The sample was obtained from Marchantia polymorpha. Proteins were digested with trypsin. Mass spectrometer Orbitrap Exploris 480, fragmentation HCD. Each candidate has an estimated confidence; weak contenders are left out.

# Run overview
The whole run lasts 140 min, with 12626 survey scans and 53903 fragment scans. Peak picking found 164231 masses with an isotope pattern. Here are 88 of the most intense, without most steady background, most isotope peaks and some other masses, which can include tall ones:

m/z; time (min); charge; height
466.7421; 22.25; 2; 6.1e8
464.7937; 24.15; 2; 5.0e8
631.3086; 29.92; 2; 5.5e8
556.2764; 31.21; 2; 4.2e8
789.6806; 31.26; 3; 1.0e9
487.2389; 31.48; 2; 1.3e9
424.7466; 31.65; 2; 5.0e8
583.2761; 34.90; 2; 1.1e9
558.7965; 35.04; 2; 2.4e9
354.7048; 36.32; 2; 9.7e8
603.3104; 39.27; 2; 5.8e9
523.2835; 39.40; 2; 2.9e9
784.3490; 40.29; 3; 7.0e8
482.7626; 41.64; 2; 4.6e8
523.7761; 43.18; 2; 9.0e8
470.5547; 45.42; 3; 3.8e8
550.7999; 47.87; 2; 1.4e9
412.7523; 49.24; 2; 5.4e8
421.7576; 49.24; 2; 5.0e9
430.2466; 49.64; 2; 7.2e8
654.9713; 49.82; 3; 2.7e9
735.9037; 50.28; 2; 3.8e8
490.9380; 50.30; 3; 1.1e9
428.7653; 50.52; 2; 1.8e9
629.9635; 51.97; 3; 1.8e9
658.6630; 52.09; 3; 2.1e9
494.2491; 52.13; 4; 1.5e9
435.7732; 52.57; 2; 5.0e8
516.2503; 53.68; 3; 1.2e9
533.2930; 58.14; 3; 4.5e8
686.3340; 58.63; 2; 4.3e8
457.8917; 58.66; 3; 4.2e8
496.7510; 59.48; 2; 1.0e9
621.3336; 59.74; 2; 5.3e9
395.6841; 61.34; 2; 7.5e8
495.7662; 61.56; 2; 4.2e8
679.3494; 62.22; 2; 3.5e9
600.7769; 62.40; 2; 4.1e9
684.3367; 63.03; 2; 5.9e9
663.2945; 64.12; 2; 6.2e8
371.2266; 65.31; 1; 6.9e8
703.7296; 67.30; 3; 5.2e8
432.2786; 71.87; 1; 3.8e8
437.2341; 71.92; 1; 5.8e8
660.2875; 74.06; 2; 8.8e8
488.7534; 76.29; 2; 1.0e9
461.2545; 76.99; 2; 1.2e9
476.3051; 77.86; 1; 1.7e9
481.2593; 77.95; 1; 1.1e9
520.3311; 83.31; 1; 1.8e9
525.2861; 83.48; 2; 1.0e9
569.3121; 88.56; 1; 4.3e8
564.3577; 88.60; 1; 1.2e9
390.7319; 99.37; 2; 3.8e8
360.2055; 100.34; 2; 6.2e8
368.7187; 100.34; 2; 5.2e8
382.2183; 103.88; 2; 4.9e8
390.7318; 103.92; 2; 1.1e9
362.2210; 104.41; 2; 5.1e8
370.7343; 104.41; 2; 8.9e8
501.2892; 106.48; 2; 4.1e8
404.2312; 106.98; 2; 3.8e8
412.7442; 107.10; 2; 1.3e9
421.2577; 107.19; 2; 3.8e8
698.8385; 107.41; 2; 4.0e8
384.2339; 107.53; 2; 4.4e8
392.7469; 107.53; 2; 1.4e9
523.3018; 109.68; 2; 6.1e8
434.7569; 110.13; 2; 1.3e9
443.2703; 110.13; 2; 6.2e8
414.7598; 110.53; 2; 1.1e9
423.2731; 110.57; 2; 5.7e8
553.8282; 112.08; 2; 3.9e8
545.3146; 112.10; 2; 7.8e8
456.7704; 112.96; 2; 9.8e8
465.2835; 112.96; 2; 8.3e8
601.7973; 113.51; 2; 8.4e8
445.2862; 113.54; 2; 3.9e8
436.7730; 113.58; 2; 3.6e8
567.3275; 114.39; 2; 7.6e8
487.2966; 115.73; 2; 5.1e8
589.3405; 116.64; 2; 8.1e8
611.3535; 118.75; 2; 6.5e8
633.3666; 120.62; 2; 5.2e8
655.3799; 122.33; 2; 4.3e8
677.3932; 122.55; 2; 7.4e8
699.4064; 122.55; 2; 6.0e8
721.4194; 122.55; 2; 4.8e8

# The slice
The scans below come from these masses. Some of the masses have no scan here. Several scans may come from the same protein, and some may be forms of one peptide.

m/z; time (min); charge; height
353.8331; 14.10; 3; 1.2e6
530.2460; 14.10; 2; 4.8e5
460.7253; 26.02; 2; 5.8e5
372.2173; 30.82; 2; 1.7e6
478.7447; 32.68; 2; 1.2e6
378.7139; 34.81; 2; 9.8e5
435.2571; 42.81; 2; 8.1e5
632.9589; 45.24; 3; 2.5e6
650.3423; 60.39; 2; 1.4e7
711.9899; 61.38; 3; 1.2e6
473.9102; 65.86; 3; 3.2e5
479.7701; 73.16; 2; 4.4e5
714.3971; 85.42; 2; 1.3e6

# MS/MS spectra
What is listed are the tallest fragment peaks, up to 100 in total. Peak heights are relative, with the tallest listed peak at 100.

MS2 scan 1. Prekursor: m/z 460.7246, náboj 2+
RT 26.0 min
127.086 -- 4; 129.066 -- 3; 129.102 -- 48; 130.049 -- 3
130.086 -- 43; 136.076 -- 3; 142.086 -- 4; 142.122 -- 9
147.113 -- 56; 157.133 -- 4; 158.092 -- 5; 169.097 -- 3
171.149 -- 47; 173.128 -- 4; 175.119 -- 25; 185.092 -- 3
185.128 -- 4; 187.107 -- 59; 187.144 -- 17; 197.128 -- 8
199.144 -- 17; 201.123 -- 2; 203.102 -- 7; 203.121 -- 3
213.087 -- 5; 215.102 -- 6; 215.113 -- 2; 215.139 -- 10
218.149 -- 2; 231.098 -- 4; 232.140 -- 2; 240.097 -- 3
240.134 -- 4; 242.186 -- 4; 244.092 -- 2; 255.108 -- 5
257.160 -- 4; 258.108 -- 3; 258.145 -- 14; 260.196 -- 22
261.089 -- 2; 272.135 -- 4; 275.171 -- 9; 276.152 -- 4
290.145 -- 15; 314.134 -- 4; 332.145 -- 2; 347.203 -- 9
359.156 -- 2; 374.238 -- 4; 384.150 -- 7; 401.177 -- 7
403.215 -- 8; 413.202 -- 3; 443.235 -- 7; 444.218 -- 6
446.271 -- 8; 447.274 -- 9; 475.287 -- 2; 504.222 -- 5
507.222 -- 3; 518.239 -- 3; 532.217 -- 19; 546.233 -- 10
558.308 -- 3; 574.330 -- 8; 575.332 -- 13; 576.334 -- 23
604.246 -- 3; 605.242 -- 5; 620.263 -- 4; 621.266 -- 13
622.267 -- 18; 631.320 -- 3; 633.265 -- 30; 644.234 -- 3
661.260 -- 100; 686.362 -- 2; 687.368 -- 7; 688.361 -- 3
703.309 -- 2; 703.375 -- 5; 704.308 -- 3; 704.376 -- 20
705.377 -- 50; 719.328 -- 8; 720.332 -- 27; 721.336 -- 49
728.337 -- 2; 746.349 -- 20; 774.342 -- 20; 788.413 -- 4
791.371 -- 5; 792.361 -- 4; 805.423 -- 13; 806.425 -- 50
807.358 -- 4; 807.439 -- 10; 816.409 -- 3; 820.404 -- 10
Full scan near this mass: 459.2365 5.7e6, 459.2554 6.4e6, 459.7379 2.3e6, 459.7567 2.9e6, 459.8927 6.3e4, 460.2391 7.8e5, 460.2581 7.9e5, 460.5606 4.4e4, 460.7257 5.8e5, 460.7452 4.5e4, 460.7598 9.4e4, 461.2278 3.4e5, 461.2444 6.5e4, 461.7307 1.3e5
Proposed peptide: DREMELK (0.90)
Source protein: Clp R domain-containing protein (Mp_1g02560, A0AAF6AKR9)
Ions assigned: y1 = 147.113 | y2 = 260.196 | y6 = 805.423 | y6^2 = 403.215 | b2 = 272.135 | b3 = 401.177 | b4 = 532.217 | b5 = 661.260 | b6 = 774.342 | y1-H2O = 129.102 | y1-NH3 = 130.086 | y2-H2O = 242.186 | b2-NH3 = 255.108 | b3-NH3 = 384.150 | b5-NH3 = 644.234 | a4 = 504.222 | a5 = 633.265 | a6 = 746.349 | internal-REME = 546.233
Likely co-fragmented peptide: ITEQVATR [z=2] - y1 = 175.119 | b2 = 215.139 | y3 = 347.203 | y4 = 446.271 | y5 = 574.330 | y6 = 703.375

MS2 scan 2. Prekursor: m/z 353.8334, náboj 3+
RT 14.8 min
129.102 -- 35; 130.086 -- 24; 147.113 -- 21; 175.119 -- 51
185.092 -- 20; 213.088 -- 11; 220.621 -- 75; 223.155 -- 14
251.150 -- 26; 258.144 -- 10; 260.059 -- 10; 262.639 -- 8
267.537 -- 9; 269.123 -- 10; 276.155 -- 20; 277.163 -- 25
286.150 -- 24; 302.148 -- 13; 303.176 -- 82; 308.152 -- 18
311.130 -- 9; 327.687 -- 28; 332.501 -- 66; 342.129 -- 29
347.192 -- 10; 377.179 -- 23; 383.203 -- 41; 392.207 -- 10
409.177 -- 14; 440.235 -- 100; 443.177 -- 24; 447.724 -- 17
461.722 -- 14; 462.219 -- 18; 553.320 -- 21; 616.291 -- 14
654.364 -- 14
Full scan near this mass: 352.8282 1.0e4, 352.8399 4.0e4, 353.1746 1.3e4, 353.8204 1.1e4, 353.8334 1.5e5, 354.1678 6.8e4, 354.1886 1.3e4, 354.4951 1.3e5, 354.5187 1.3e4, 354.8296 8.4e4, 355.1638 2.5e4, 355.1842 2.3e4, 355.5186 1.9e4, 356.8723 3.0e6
Proposed peptide: M[+15.9949]EETLHQR (0.99)
Source protein: Clp R domain-containing protein (Mp_1g02560, A0AAF6AKR9)
Ions assigned: y1 = 175.119 | y2 = 303.176 | y3 = 440.235 | y3^2 = 220.621 | y4 = 553.320 | y4^2 = 277.163 | y5 = 654.364 | y5^2 = 327.687 | y6^2 = 392.207 | y2-NH3 = 286.150 | y6-H2O^2 = 383.203 | y7-H2O^2 = 447.724 | b2-CH4SO = 213.088 | b3-CH4SO = 342.129 | b4-CH4SO = 443.177 | precursor-CH4SO^3 = 332.501 | internal-LH-CO = 223.155 | internal-LH = 251.150

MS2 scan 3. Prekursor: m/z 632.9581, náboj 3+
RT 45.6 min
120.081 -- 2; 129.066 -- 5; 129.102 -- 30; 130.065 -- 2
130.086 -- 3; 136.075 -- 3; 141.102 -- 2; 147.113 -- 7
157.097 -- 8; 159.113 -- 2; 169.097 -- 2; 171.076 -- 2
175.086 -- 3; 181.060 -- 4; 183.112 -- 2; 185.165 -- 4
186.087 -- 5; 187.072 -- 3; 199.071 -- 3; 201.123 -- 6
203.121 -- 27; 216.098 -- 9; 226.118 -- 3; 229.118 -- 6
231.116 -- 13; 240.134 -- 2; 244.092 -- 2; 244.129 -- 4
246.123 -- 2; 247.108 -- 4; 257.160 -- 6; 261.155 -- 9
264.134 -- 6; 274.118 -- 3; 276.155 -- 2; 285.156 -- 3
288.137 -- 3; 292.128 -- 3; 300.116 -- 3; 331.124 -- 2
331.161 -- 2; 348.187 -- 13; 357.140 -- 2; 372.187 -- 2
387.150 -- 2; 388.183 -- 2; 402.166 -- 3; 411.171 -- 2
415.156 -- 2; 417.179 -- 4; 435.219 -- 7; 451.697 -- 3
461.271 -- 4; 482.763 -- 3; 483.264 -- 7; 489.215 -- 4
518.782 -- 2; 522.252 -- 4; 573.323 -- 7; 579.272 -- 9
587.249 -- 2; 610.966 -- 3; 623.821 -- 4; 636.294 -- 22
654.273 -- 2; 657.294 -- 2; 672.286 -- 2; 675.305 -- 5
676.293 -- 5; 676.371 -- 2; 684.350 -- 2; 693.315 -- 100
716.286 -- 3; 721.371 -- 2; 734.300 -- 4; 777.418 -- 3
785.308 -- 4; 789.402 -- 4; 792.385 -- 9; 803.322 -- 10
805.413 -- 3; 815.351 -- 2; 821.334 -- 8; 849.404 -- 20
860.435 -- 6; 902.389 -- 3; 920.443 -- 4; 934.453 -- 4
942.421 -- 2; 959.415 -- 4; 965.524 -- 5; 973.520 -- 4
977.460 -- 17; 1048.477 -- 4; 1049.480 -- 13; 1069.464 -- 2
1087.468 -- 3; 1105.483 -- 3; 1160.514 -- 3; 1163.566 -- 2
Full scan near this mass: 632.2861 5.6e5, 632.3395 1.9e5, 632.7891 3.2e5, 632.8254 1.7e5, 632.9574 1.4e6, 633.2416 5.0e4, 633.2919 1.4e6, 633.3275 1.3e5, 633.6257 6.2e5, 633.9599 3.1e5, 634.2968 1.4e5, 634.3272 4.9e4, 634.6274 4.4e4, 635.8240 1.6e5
Proposed peptide: MVGESTESVGAGVGGGSSSNK (0.99)
Source protein: Clp R domain-containing protein (Mp_1g02560, A0AAF6AKR9)
Ions assigned: y1 = 147.113 | y2 = 261.155 | y3 = 348.187 | y4 = 435.219 | y5 = 522.252 | y6 = 579.272 | y7 = 636.294 | y8 = 693.315 | y9 = 792.385 | y10 = 849.404 | y11 = 920.443 | y12 = 977.460 | y14 = 1163.566 | b2 = 231.116 | b3 = 288.137 | b4 = 417.179 | b7 = 734.300 | b8 = 821.334 | b12 = 1105.483 | y1-H2O = 129.102 | y1-NH3 = 130.086 | y2-NH3 = 244.129 | y3-NH3 = 331.161 | y8-H2O = 675.305 | y8-NH3 = 676.293 | y9-NH3^2 = 388.183 | b6-H2O = 587.249 | b7-H2O = 716.286 | b8-H2O = 803.322 | b9-H2O = 902.389 | b10-H2O = 959.415 | b12-H2O = 1087.468 | a2 = 203.121 | internal-GA = 129.066 | internal-VG = 157.097 | internal-GAG = 186.087 | internal-GE = 187.072 | internal-VGAG = 285.156

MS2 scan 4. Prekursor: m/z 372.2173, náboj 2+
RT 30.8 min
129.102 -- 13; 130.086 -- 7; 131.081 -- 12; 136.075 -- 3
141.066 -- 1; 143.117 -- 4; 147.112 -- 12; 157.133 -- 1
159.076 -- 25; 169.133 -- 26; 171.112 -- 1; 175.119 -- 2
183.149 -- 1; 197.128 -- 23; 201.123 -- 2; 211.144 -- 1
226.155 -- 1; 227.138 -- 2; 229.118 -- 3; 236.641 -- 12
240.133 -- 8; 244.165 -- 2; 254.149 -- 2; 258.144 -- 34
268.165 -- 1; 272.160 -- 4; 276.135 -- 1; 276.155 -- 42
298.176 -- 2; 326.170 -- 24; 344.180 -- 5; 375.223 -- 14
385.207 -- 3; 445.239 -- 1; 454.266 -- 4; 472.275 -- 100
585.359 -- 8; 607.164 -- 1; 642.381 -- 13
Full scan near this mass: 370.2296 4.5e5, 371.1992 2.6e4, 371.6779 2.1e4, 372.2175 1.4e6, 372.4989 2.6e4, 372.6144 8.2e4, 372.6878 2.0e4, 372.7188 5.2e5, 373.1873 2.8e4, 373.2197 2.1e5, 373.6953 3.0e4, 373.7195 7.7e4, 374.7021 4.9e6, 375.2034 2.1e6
Proposed peptide: TGIPVEK (0.99)
Source protein: Clp R domain-containing protein (Mp_1g02560, A0AAF6AKR9)
Ions assigned: y1 = 147.112 | y2 = 276.155 | y3 = 375.223 | y4 = 472.275 | y4^2 = 236.641 | y5 = 585.359 | y6 = 642.381 | b2 = 159.076 | b3 = 272.160 | y1-H2O = 129.102 | y1-NH3 = 130.086 | y2-H2O = 258.144 | y4-H2O = 454.266 | b2-H2O = 141.066 | b3-H2O = 254.149 | a2 = 131.081 | a3 = 244.165 | internal-GI-CO = 143.117 | internal-PV-CO = 169.133 | internal-GI = 171.112 | internal-IP-CO = 183.149 | internal-PV = 197.128 | internal-VE-CO = 201.123 | internal-IP = 211.144 | internal-VE = 229.118 | internal-GIP = 268.165 | internal-PVE = 326.170

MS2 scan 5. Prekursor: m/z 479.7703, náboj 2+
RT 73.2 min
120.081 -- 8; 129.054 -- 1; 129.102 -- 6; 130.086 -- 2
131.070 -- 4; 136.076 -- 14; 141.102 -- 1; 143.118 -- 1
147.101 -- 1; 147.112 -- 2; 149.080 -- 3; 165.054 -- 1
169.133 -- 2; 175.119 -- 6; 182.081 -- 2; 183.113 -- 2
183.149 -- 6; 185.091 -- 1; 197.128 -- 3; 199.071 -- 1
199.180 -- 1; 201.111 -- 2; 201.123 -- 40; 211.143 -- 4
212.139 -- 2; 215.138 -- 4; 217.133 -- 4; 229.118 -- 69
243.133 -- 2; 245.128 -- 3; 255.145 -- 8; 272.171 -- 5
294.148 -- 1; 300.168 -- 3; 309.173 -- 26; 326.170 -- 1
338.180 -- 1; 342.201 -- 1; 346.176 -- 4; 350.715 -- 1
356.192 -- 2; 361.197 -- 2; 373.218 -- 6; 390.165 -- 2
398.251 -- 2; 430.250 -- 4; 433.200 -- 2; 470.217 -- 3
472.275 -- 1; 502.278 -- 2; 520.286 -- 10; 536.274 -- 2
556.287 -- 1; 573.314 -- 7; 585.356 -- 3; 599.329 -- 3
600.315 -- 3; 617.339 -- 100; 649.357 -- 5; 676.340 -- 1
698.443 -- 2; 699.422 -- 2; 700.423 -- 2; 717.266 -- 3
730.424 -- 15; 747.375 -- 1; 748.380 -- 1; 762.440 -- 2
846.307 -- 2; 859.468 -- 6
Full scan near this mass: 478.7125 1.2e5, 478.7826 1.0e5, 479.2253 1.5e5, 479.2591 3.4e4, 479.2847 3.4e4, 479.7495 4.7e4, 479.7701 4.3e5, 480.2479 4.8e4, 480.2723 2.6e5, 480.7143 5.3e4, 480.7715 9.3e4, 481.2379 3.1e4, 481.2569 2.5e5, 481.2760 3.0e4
Proposed peptide: VEIPFTPR (0.99)
Source protein: Clp R domain-containing protein (Mp_1g02560, A0AAF6AKR9)
Ions assigned: y1 = 175.119 | y2 = 272.171 | y3 = 373.218 | y4 = 520.286 | y5 = 617.339 | y5^2 = 309.173 | y6 = 730.424 | y7 = 859.468 | b2 = 229.118 | b3 = 342.201 | y2-NH3 = 255.145 | y3-NH3 = 356.192 | y4-H2O = 502.278 | y5-H2O = 599.329 | y5-NH3 = 600.315 | y5-H2O^2 = 300.168 | a2 = 201.123 | internal-IP-CO = 183.149 | internal-IP = 211.143 | internal-EI-CO = 215.138 | internal-PF-CO = 217.133 | internal-EI = 243.133 | internal-PF = 245.128 | internal-PFT = 346.176 | F immonium = 120.081

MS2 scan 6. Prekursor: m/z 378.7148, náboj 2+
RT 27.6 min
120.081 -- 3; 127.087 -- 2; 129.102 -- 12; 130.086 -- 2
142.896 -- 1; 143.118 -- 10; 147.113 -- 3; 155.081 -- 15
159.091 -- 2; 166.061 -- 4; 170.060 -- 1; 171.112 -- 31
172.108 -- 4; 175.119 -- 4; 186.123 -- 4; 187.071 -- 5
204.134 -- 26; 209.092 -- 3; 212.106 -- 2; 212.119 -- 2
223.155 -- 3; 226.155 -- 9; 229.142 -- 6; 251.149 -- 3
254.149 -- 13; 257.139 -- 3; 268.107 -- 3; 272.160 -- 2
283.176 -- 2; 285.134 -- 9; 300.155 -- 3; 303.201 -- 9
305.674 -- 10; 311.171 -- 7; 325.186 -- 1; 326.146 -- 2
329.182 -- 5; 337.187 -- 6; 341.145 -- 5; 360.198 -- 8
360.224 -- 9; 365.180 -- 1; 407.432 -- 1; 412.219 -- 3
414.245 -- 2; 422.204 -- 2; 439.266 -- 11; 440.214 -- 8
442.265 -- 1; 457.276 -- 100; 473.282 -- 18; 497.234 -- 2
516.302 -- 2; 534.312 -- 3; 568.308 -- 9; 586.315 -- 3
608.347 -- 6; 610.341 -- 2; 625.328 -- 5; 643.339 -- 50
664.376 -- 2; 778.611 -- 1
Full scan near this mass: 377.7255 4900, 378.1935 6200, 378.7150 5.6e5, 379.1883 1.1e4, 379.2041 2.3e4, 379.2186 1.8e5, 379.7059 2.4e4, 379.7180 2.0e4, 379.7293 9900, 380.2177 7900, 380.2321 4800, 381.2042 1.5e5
Proposed peptide: IGEPGVGK (0.90) / LGEPGVGK (0.10)
Source protein: Clp R domain-containing protein (Mp_1g02560, A0AAF6AKR9)
Ions assigned under the best match: y1 = 147.113 | y2 = 204.134 | y3 = 303.201 | y4 = 360.224 | y5 = 457.276 | y5^2 = 229.142 | y6 = 586.315 | y7 = 643.339 | b2 = 171.112 | b3 = 300.155 | y1-H2O = 129.102 | y1-NH3 = 130.086 | y2-H2O = 186.123 | y6-H2O = 568.308 | y7-H2O = 625.328 | a2 = 143.118 | a3 = 272.160 | internal-PG-CO = 127.087 | internal-PG = 155.081 | internal-GE = 187.071 | internal-PGV = 254.149 | internal-PGVG = 311.171 | internal-GEPG = 341.145

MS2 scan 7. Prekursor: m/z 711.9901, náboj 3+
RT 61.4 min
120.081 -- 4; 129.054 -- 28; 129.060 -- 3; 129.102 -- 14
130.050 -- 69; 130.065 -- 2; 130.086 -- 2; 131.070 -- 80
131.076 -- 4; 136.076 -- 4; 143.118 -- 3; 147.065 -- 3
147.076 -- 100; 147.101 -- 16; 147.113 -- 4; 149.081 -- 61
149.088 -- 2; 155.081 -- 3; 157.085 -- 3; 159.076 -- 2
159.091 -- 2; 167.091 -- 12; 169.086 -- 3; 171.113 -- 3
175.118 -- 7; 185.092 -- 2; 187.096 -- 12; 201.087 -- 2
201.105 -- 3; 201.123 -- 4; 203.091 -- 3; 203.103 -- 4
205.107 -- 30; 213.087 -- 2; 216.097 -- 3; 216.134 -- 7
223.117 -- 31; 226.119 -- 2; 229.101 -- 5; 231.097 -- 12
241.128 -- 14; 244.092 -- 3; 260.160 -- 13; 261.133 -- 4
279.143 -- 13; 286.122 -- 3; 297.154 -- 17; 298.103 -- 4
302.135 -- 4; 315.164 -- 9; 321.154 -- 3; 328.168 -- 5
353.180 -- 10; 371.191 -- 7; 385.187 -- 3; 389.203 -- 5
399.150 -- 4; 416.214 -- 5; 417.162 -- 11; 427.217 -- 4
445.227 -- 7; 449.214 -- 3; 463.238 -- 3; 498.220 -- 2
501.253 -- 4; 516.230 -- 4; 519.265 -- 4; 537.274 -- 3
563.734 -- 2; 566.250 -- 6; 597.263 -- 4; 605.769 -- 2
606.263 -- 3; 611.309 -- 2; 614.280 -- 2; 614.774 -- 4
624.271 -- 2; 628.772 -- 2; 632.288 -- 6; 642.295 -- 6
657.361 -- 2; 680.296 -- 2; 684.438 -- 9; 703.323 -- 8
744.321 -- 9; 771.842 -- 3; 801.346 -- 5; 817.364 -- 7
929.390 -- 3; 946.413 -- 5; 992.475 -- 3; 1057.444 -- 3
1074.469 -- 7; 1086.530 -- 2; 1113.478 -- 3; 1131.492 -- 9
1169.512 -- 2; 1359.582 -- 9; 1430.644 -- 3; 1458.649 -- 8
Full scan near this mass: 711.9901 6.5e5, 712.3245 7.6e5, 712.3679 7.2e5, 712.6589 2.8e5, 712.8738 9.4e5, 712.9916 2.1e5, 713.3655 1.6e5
Proposed peptide: SKAESEANEQGPMVTEADIQ (0.99)
Source protein: Clp R domain-containing protein (Mp_1g02560, A0AAF6AKR9)
Ions assigned: y1 = 147.076 | y2 = 260.160 | b2 = 216.134 | b4 = 416.214 | b6 = 632.288 | b7 = 703.323 | b8 = 817.364 | b9 = 946.413 | b10 = 1074.469 | b11 = 1131.492 | b11^2 = 566.250 | b12^2 = 614.774 | b13 = 1359.582 | b13^2 = 680.296 | b14 = 1458.649 | y1-NH3 = 130.050 | b6-H2O = 614.280 | b9-NH3 = 929.390 | b10-NH3 = 1057.444 | b11-H2O = 1113.478 | b12-H2O^2 = 605.769 | b12-NH3^2 = 606.263 | b15-NH3^2 = 771.842 | internal-GPM = 286.122 | internal-TEA = 302.135 | internal-PMV = 328.168 | internal-GPMV = 385.187 | internal-AESE = 417.162

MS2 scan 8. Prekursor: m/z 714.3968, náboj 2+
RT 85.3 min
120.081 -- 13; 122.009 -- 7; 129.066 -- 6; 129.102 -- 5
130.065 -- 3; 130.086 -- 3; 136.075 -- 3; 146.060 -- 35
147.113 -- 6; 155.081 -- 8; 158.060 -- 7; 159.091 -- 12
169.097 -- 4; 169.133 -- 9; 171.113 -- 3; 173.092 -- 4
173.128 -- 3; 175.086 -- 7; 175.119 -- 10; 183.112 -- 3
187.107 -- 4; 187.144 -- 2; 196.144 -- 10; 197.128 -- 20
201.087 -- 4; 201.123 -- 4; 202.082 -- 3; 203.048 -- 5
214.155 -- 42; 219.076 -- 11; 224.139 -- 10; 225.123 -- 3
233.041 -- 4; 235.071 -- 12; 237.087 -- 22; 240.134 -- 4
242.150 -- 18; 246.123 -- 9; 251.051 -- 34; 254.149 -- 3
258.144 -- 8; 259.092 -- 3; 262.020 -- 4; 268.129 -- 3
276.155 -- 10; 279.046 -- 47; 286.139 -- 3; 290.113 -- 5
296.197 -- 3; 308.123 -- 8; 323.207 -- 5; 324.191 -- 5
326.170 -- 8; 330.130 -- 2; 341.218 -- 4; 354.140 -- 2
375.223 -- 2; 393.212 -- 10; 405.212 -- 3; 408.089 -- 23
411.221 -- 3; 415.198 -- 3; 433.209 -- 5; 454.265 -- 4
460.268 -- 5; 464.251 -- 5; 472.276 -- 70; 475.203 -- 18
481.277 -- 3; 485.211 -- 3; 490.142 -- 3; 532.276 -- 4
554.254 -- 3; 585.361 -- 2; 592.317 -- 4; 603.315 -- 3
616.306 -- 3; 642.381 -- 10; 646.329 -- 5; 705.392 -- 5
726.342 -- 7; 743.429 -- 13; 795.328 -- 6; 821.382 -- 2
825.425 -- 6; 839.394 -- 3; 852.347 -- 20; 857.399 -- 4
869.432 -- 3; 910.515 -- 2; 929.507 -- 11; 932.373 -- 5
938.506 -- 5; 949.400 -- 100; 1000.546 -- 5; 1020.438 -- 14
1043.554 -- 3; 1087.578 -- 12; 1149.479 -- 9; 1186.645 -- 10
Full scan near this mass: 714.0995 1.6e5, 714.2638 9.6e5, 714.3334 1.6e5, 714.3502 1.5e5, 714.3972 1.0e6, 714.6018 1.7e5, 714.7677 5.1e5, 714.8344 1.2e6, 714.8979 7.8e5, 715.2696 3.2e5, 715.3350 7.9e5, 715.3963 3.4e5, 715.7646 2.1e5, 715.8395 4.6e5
Compared with scan 4, the neutral mass is about 684.36 Da heavier. Recurring here: that scan's y1, y2, y3, y4, y5 and y6.
Proposed peptide: QIVSAWTGIPVEK (0.99)
Source protein: Clp R domain-containing protein (Mp_1g02560, A0AAF6AKR9)
Ions assigned: y1 = 147.113 | y2 = 276.155 | y3 = 375.223 | y4 = 472.276 | y5 = 585.361 | y6 = 642.381 | y7 = 743.429 | y8 = 929.507 | y9 = 1000.546 | y10 = 1087.578 | y11 = 1186.645 | b2 = 242.150 | b3 = 341.218 | y1-H2O = 129.102 | y1-NH3 = 130.086 | y2-H2O = 258.144 | y4-H2O = 454.265 | b2-H2O = 224.139 | b2-NH3 = 225.123 | b3-H2O = 323.207 | b3-NH3 = 324.191 | b4-NH3 = 411.221 | b5-H2O = 481.277 | b8-H2O = 825.425 | b9-H2O = 938.506 | a2 = 214.155 | precursor-H2O^2 = 705.392 | internal-PVE = 326.170 | W immonium = 159.091

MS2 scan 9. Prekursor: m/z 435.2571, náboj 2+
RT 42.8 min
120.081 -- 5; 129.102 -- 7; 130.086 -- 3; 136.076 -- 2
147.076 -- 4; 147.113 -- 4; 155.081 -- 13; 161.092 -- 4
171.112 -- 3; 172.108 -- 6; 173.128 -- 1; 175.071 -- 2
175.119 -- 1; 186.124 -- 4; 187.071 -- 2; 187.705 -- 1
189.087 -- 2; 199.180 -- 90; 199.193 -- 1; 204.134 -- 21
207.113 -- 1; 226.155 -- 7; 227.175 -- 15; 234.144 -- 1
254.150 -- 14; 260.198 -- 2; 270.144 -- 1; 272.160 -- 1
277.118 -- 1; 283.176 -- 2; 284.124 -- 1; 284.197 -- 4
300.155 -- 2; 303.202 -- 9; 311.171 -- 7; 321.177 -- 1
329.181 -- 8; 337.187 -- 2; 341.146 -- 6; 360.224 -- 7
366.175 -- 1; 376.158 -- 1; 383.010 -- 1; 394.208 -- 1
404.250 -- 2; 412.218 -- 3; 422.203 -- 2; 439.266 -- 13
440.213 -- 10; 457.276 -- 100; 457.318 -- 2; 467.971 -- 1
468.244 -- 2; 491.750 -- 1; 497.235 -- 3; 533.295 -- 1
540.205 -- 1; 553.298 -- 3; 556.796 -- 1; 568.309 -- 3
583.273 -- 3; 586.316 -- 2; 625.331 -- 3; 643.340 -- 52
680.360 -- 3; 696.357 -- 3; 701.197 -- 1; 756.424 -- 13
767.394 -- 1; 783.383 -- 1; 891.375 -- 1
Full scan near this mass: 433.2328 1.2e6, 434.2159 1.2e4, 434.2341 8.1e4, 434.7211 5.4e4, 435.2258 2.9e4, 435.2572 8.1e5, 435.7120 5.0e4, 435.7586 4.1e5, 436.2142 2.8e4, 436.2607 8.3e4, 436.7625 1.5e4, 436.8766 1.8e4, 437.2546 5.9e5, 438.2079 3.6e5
Relative to scan 6, the neutral mass is about 113.08 Da heavier. Shared peaks include that scan's y1, y2, y3, y4, y5, y6 and y7. Moved by the same mass: that scan's b2 to 284.197 (b3 here).
Proposed peptide: LIGEPGVGK (0.90) / LLGEPGVGK (0.10)
Source protein: Clp R domain-containing protein (Mp_1g02560, A0AAF6AKR9)
Ions assigned under the best match: y1 = 147.113 | y2 = 204.134 | y3 = 303.202 | y4 = 360.224 | y5 = 457.276 | y6 = 586.316 | y7 = 643.340 | y8 = 756.424 | b2 = 227.175 | b3 = 284.197 | y1-H2O = 129.102 | y1-NH3 = 130.086 | y2-H2O = 186.124 | y6-H2O = 568.309 | y7-H2O = 625.331 | a2 = 199.180 | internal-PG = 155.081 | internal-IG = 171.112 | internal-GE = 187.071 | internal-PGV = 254.150 | internal-GEP = 284.124 | internal-IGE = 300.155 | internal-PGVG = 311.171 | internal-GEPG = 341.146

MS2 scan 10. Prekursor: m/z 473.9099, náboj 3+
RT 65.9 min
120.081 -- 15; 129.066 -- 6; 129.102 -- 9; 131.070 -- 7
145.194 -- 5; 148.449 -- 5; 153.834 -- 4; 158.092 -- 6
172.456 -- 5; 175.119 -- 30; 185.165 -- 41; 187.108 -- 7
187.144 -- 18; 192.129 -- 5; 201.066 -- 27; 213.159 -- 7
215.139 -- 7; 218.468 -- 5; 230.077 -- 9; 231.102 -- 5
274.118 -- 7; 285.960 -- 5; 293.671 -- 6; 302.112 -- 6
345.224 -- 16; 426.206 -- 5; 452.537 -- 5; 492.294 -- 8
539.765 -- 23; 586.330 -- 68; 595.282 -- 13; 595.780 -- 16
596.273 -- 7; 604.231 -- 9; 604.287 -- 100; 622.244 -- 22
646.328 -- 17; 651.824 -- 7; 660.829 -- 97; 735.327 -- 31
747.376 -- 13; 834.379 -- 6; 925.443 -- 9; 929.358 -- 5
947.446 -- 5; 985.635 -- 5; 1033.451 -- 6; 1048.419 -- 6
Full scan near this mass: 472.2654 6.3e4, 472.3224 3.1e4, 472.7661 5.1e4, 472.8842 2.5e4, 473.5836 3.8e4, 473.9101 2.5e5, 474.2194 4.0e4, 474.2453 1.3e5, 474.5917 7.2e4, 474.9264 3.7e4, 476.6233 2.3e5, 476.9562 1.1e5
Proposed peptide: VLENLGADPSNIR and a sodium ion in place of a proton (+21.982 Da), position not fixed by the fragments (0.90)
Source protein: Clp R domain-containing protein (Mp_1g02560, A0AAF6AKR9)
Ions assigned: y1 = 175.119 | y5 = 586.330 | y5^2 = 293.671 | y8^2 = 426.206 | y10^2 = 539.765 | y11^2 = 604.287 | y12^2 = 660.829 | b2 = 213.159 | y1-NH3 = 158.092 | y9-NH3 = 947.446 | y11-H2O^2 = 595.282 | y12-H2O^2 = 651.824 | a2 = 185.165 | internal-GA = 129.066 | y11-H2O^2 isotope = 595.780

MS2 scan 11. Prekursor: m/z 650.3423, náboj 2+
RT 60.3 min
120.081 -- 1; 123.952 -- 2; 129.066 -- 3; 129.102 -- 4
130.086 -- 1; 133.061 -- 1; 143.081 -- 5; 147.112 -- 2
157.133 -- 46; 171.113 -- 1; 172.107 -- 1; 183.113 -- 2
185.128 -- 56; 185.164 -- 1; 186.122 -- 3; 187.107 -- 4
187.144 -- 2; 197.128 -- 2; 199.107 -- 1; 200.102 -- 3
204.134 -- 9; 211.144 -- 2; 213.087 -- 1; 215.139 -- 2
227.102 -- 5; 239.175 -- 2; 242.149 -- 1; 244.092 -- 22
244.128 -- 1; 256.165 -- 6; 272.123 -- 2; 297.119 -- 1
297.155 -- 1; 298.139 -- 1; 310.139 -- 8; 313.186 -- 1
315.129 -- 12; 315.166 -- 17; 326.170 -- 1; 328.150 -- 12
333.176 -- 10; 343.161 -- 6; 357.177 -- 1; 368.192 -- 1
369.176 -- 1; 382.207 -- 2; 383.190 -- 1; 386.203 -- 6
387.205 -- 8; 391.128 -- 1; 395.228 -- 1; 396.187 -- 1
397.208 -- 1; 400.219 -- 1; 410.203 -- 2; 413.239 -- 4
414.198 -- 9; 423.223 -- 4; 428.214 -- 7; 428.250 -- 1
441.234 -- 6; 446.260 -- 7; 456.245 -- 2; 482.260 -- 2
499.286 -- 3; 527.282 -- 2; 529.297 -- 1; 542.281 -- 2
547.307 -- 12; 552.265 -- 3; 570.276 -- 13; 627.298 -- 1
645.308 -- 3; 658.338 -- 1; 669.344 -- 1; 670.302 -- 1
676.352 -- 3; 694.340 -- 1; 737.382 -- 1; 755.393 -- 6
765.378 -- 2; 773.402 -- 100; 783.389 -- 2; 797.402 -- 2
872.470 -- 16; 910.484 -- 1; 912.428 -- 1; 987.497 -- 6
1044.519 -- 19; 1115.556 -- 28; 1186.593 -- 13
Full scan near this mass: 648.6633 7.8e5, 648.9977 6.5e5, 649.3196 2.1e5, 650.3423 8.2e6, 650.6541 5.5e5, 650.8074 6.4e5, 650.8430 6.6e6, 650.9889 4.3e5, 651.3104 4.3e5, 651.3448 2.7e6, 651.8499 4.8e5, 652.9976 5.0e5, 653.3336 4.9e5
Proposed peptide: IAAGDVPETIEGK (0.99)
Source protein: Clp R domain-containing protein (Mp_1g02560, A0AAF6AKR9)
Ions assigned: y1 = 147.112 | y2 = 204.134 | y3 = 333.176 | y4 = 446.260 | y5 = 547.307 | y6 = 676.352 | y7 = 773.402 | y7^2 = 387.205 | y8 = 872.470 | y9 = 987.497 | y10 = 1044.519 | y11 = 1115.556 | y12 = 1186.593 | b2 = 185.128 | b3 = 256.165 | b4 = 313.186 | b5 = 428.214 | b6 = 527.282 | y1-H2O = 129.102 | y1-NH3 = 130.086 | y2-H2O = 186.122 | y2-NH3 = 187.107 | y3-H2O = 315.166 | y4-H2O = 428.250 | y5-H2O = 529.297 | y6-H2O = 658.338 | y7-H2O = 755.393 | b5-H2O = 410.203 | a2 = 157.133 | a5 = 400.219 | a6 = 499.286 | internal-AG = 129.066 | internal-AA = 143.081 | internal-TI-CO = 187.144 | internal-VP = 197.128 | internal-PE-CO = 199.107 | internal-AAG = 200.102 | internal-TI = 215.139 | internal-PE = 227.102 | internal-AGD = 244.092 | internal-GDV = 272.123 | internal-PET-H2O = 310.139 | internal-AAGD = 315.129 | internal-VPE = 326.170 | internal-PET = 328.150 | internal-AGDV = 343.161 | internal-GDVP = 369.176 | internal-PETI = 441.234 | internal-PETIE = 570.276 | internal-PETIEG = 627.298

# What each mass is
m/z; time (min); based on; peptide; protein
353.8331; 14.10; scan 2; M[+15.9949]EETLHQR; Clp R domain-containing protein (A0AAF6AKR9)
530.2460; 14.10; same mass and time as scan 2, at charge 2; M[+15.9949]EETLHQR; Clp R domain-containing protein (A0AAF6AKR9)
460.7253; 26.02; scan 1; DREMELK; Clp R domain-containing protein (A0AAF6AKR9)
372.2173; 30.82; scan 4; TGIPVEK; Clp R domain-containing protein (A0AAF6AKR9)
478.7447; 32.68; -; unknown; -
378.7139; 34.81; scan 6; IGEPGVGK; Clp R domain-containing protein (A0AAF6AKR9)
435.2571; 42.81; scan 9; LIGEPGVGK; Clp R domain-containing protein (A0AAF6AKR9)
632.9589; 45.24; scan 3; MVGESTESVGAGVGGGSSSNK; Clp R domain-containing protein (A0AAF6AKR9)
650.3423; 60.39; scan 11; IAAGDVPETIEGK; Clp R domain-containing protein (A0AAF6AKR9)
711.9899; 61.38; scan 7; SKAESEANEQGPMVTEADIQ; Clp R domain-containing protein (A0AAF6AKR9)
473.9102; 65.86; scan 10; VLENLGADPSNIR plus a sodium ion in place of a proton (+21.982 Da), site not determined; Clp R domain-containing protein (A0AAF6AKR9)
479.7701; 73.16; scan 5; VEIPFTPR; Clp R domain-containing protein (A0AAF6AKR9)
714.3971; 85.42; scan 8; QIVSAWTGIPVEK; Clp R domain-containing protein (A0AAF6AKR9)

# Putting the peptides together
- Scans 1, 2, 3, 4, 5, 6, 7, 8, 9, 10 and 11: 11 peptides of Clp R domain-containing protein (Mp_1g02560, A0AAF6AKR9). These scans cover residues 180-187, 227-239, 245-265, 312-320, 331-343, 550-556, 570-602 and 614-621 of its 940 residues.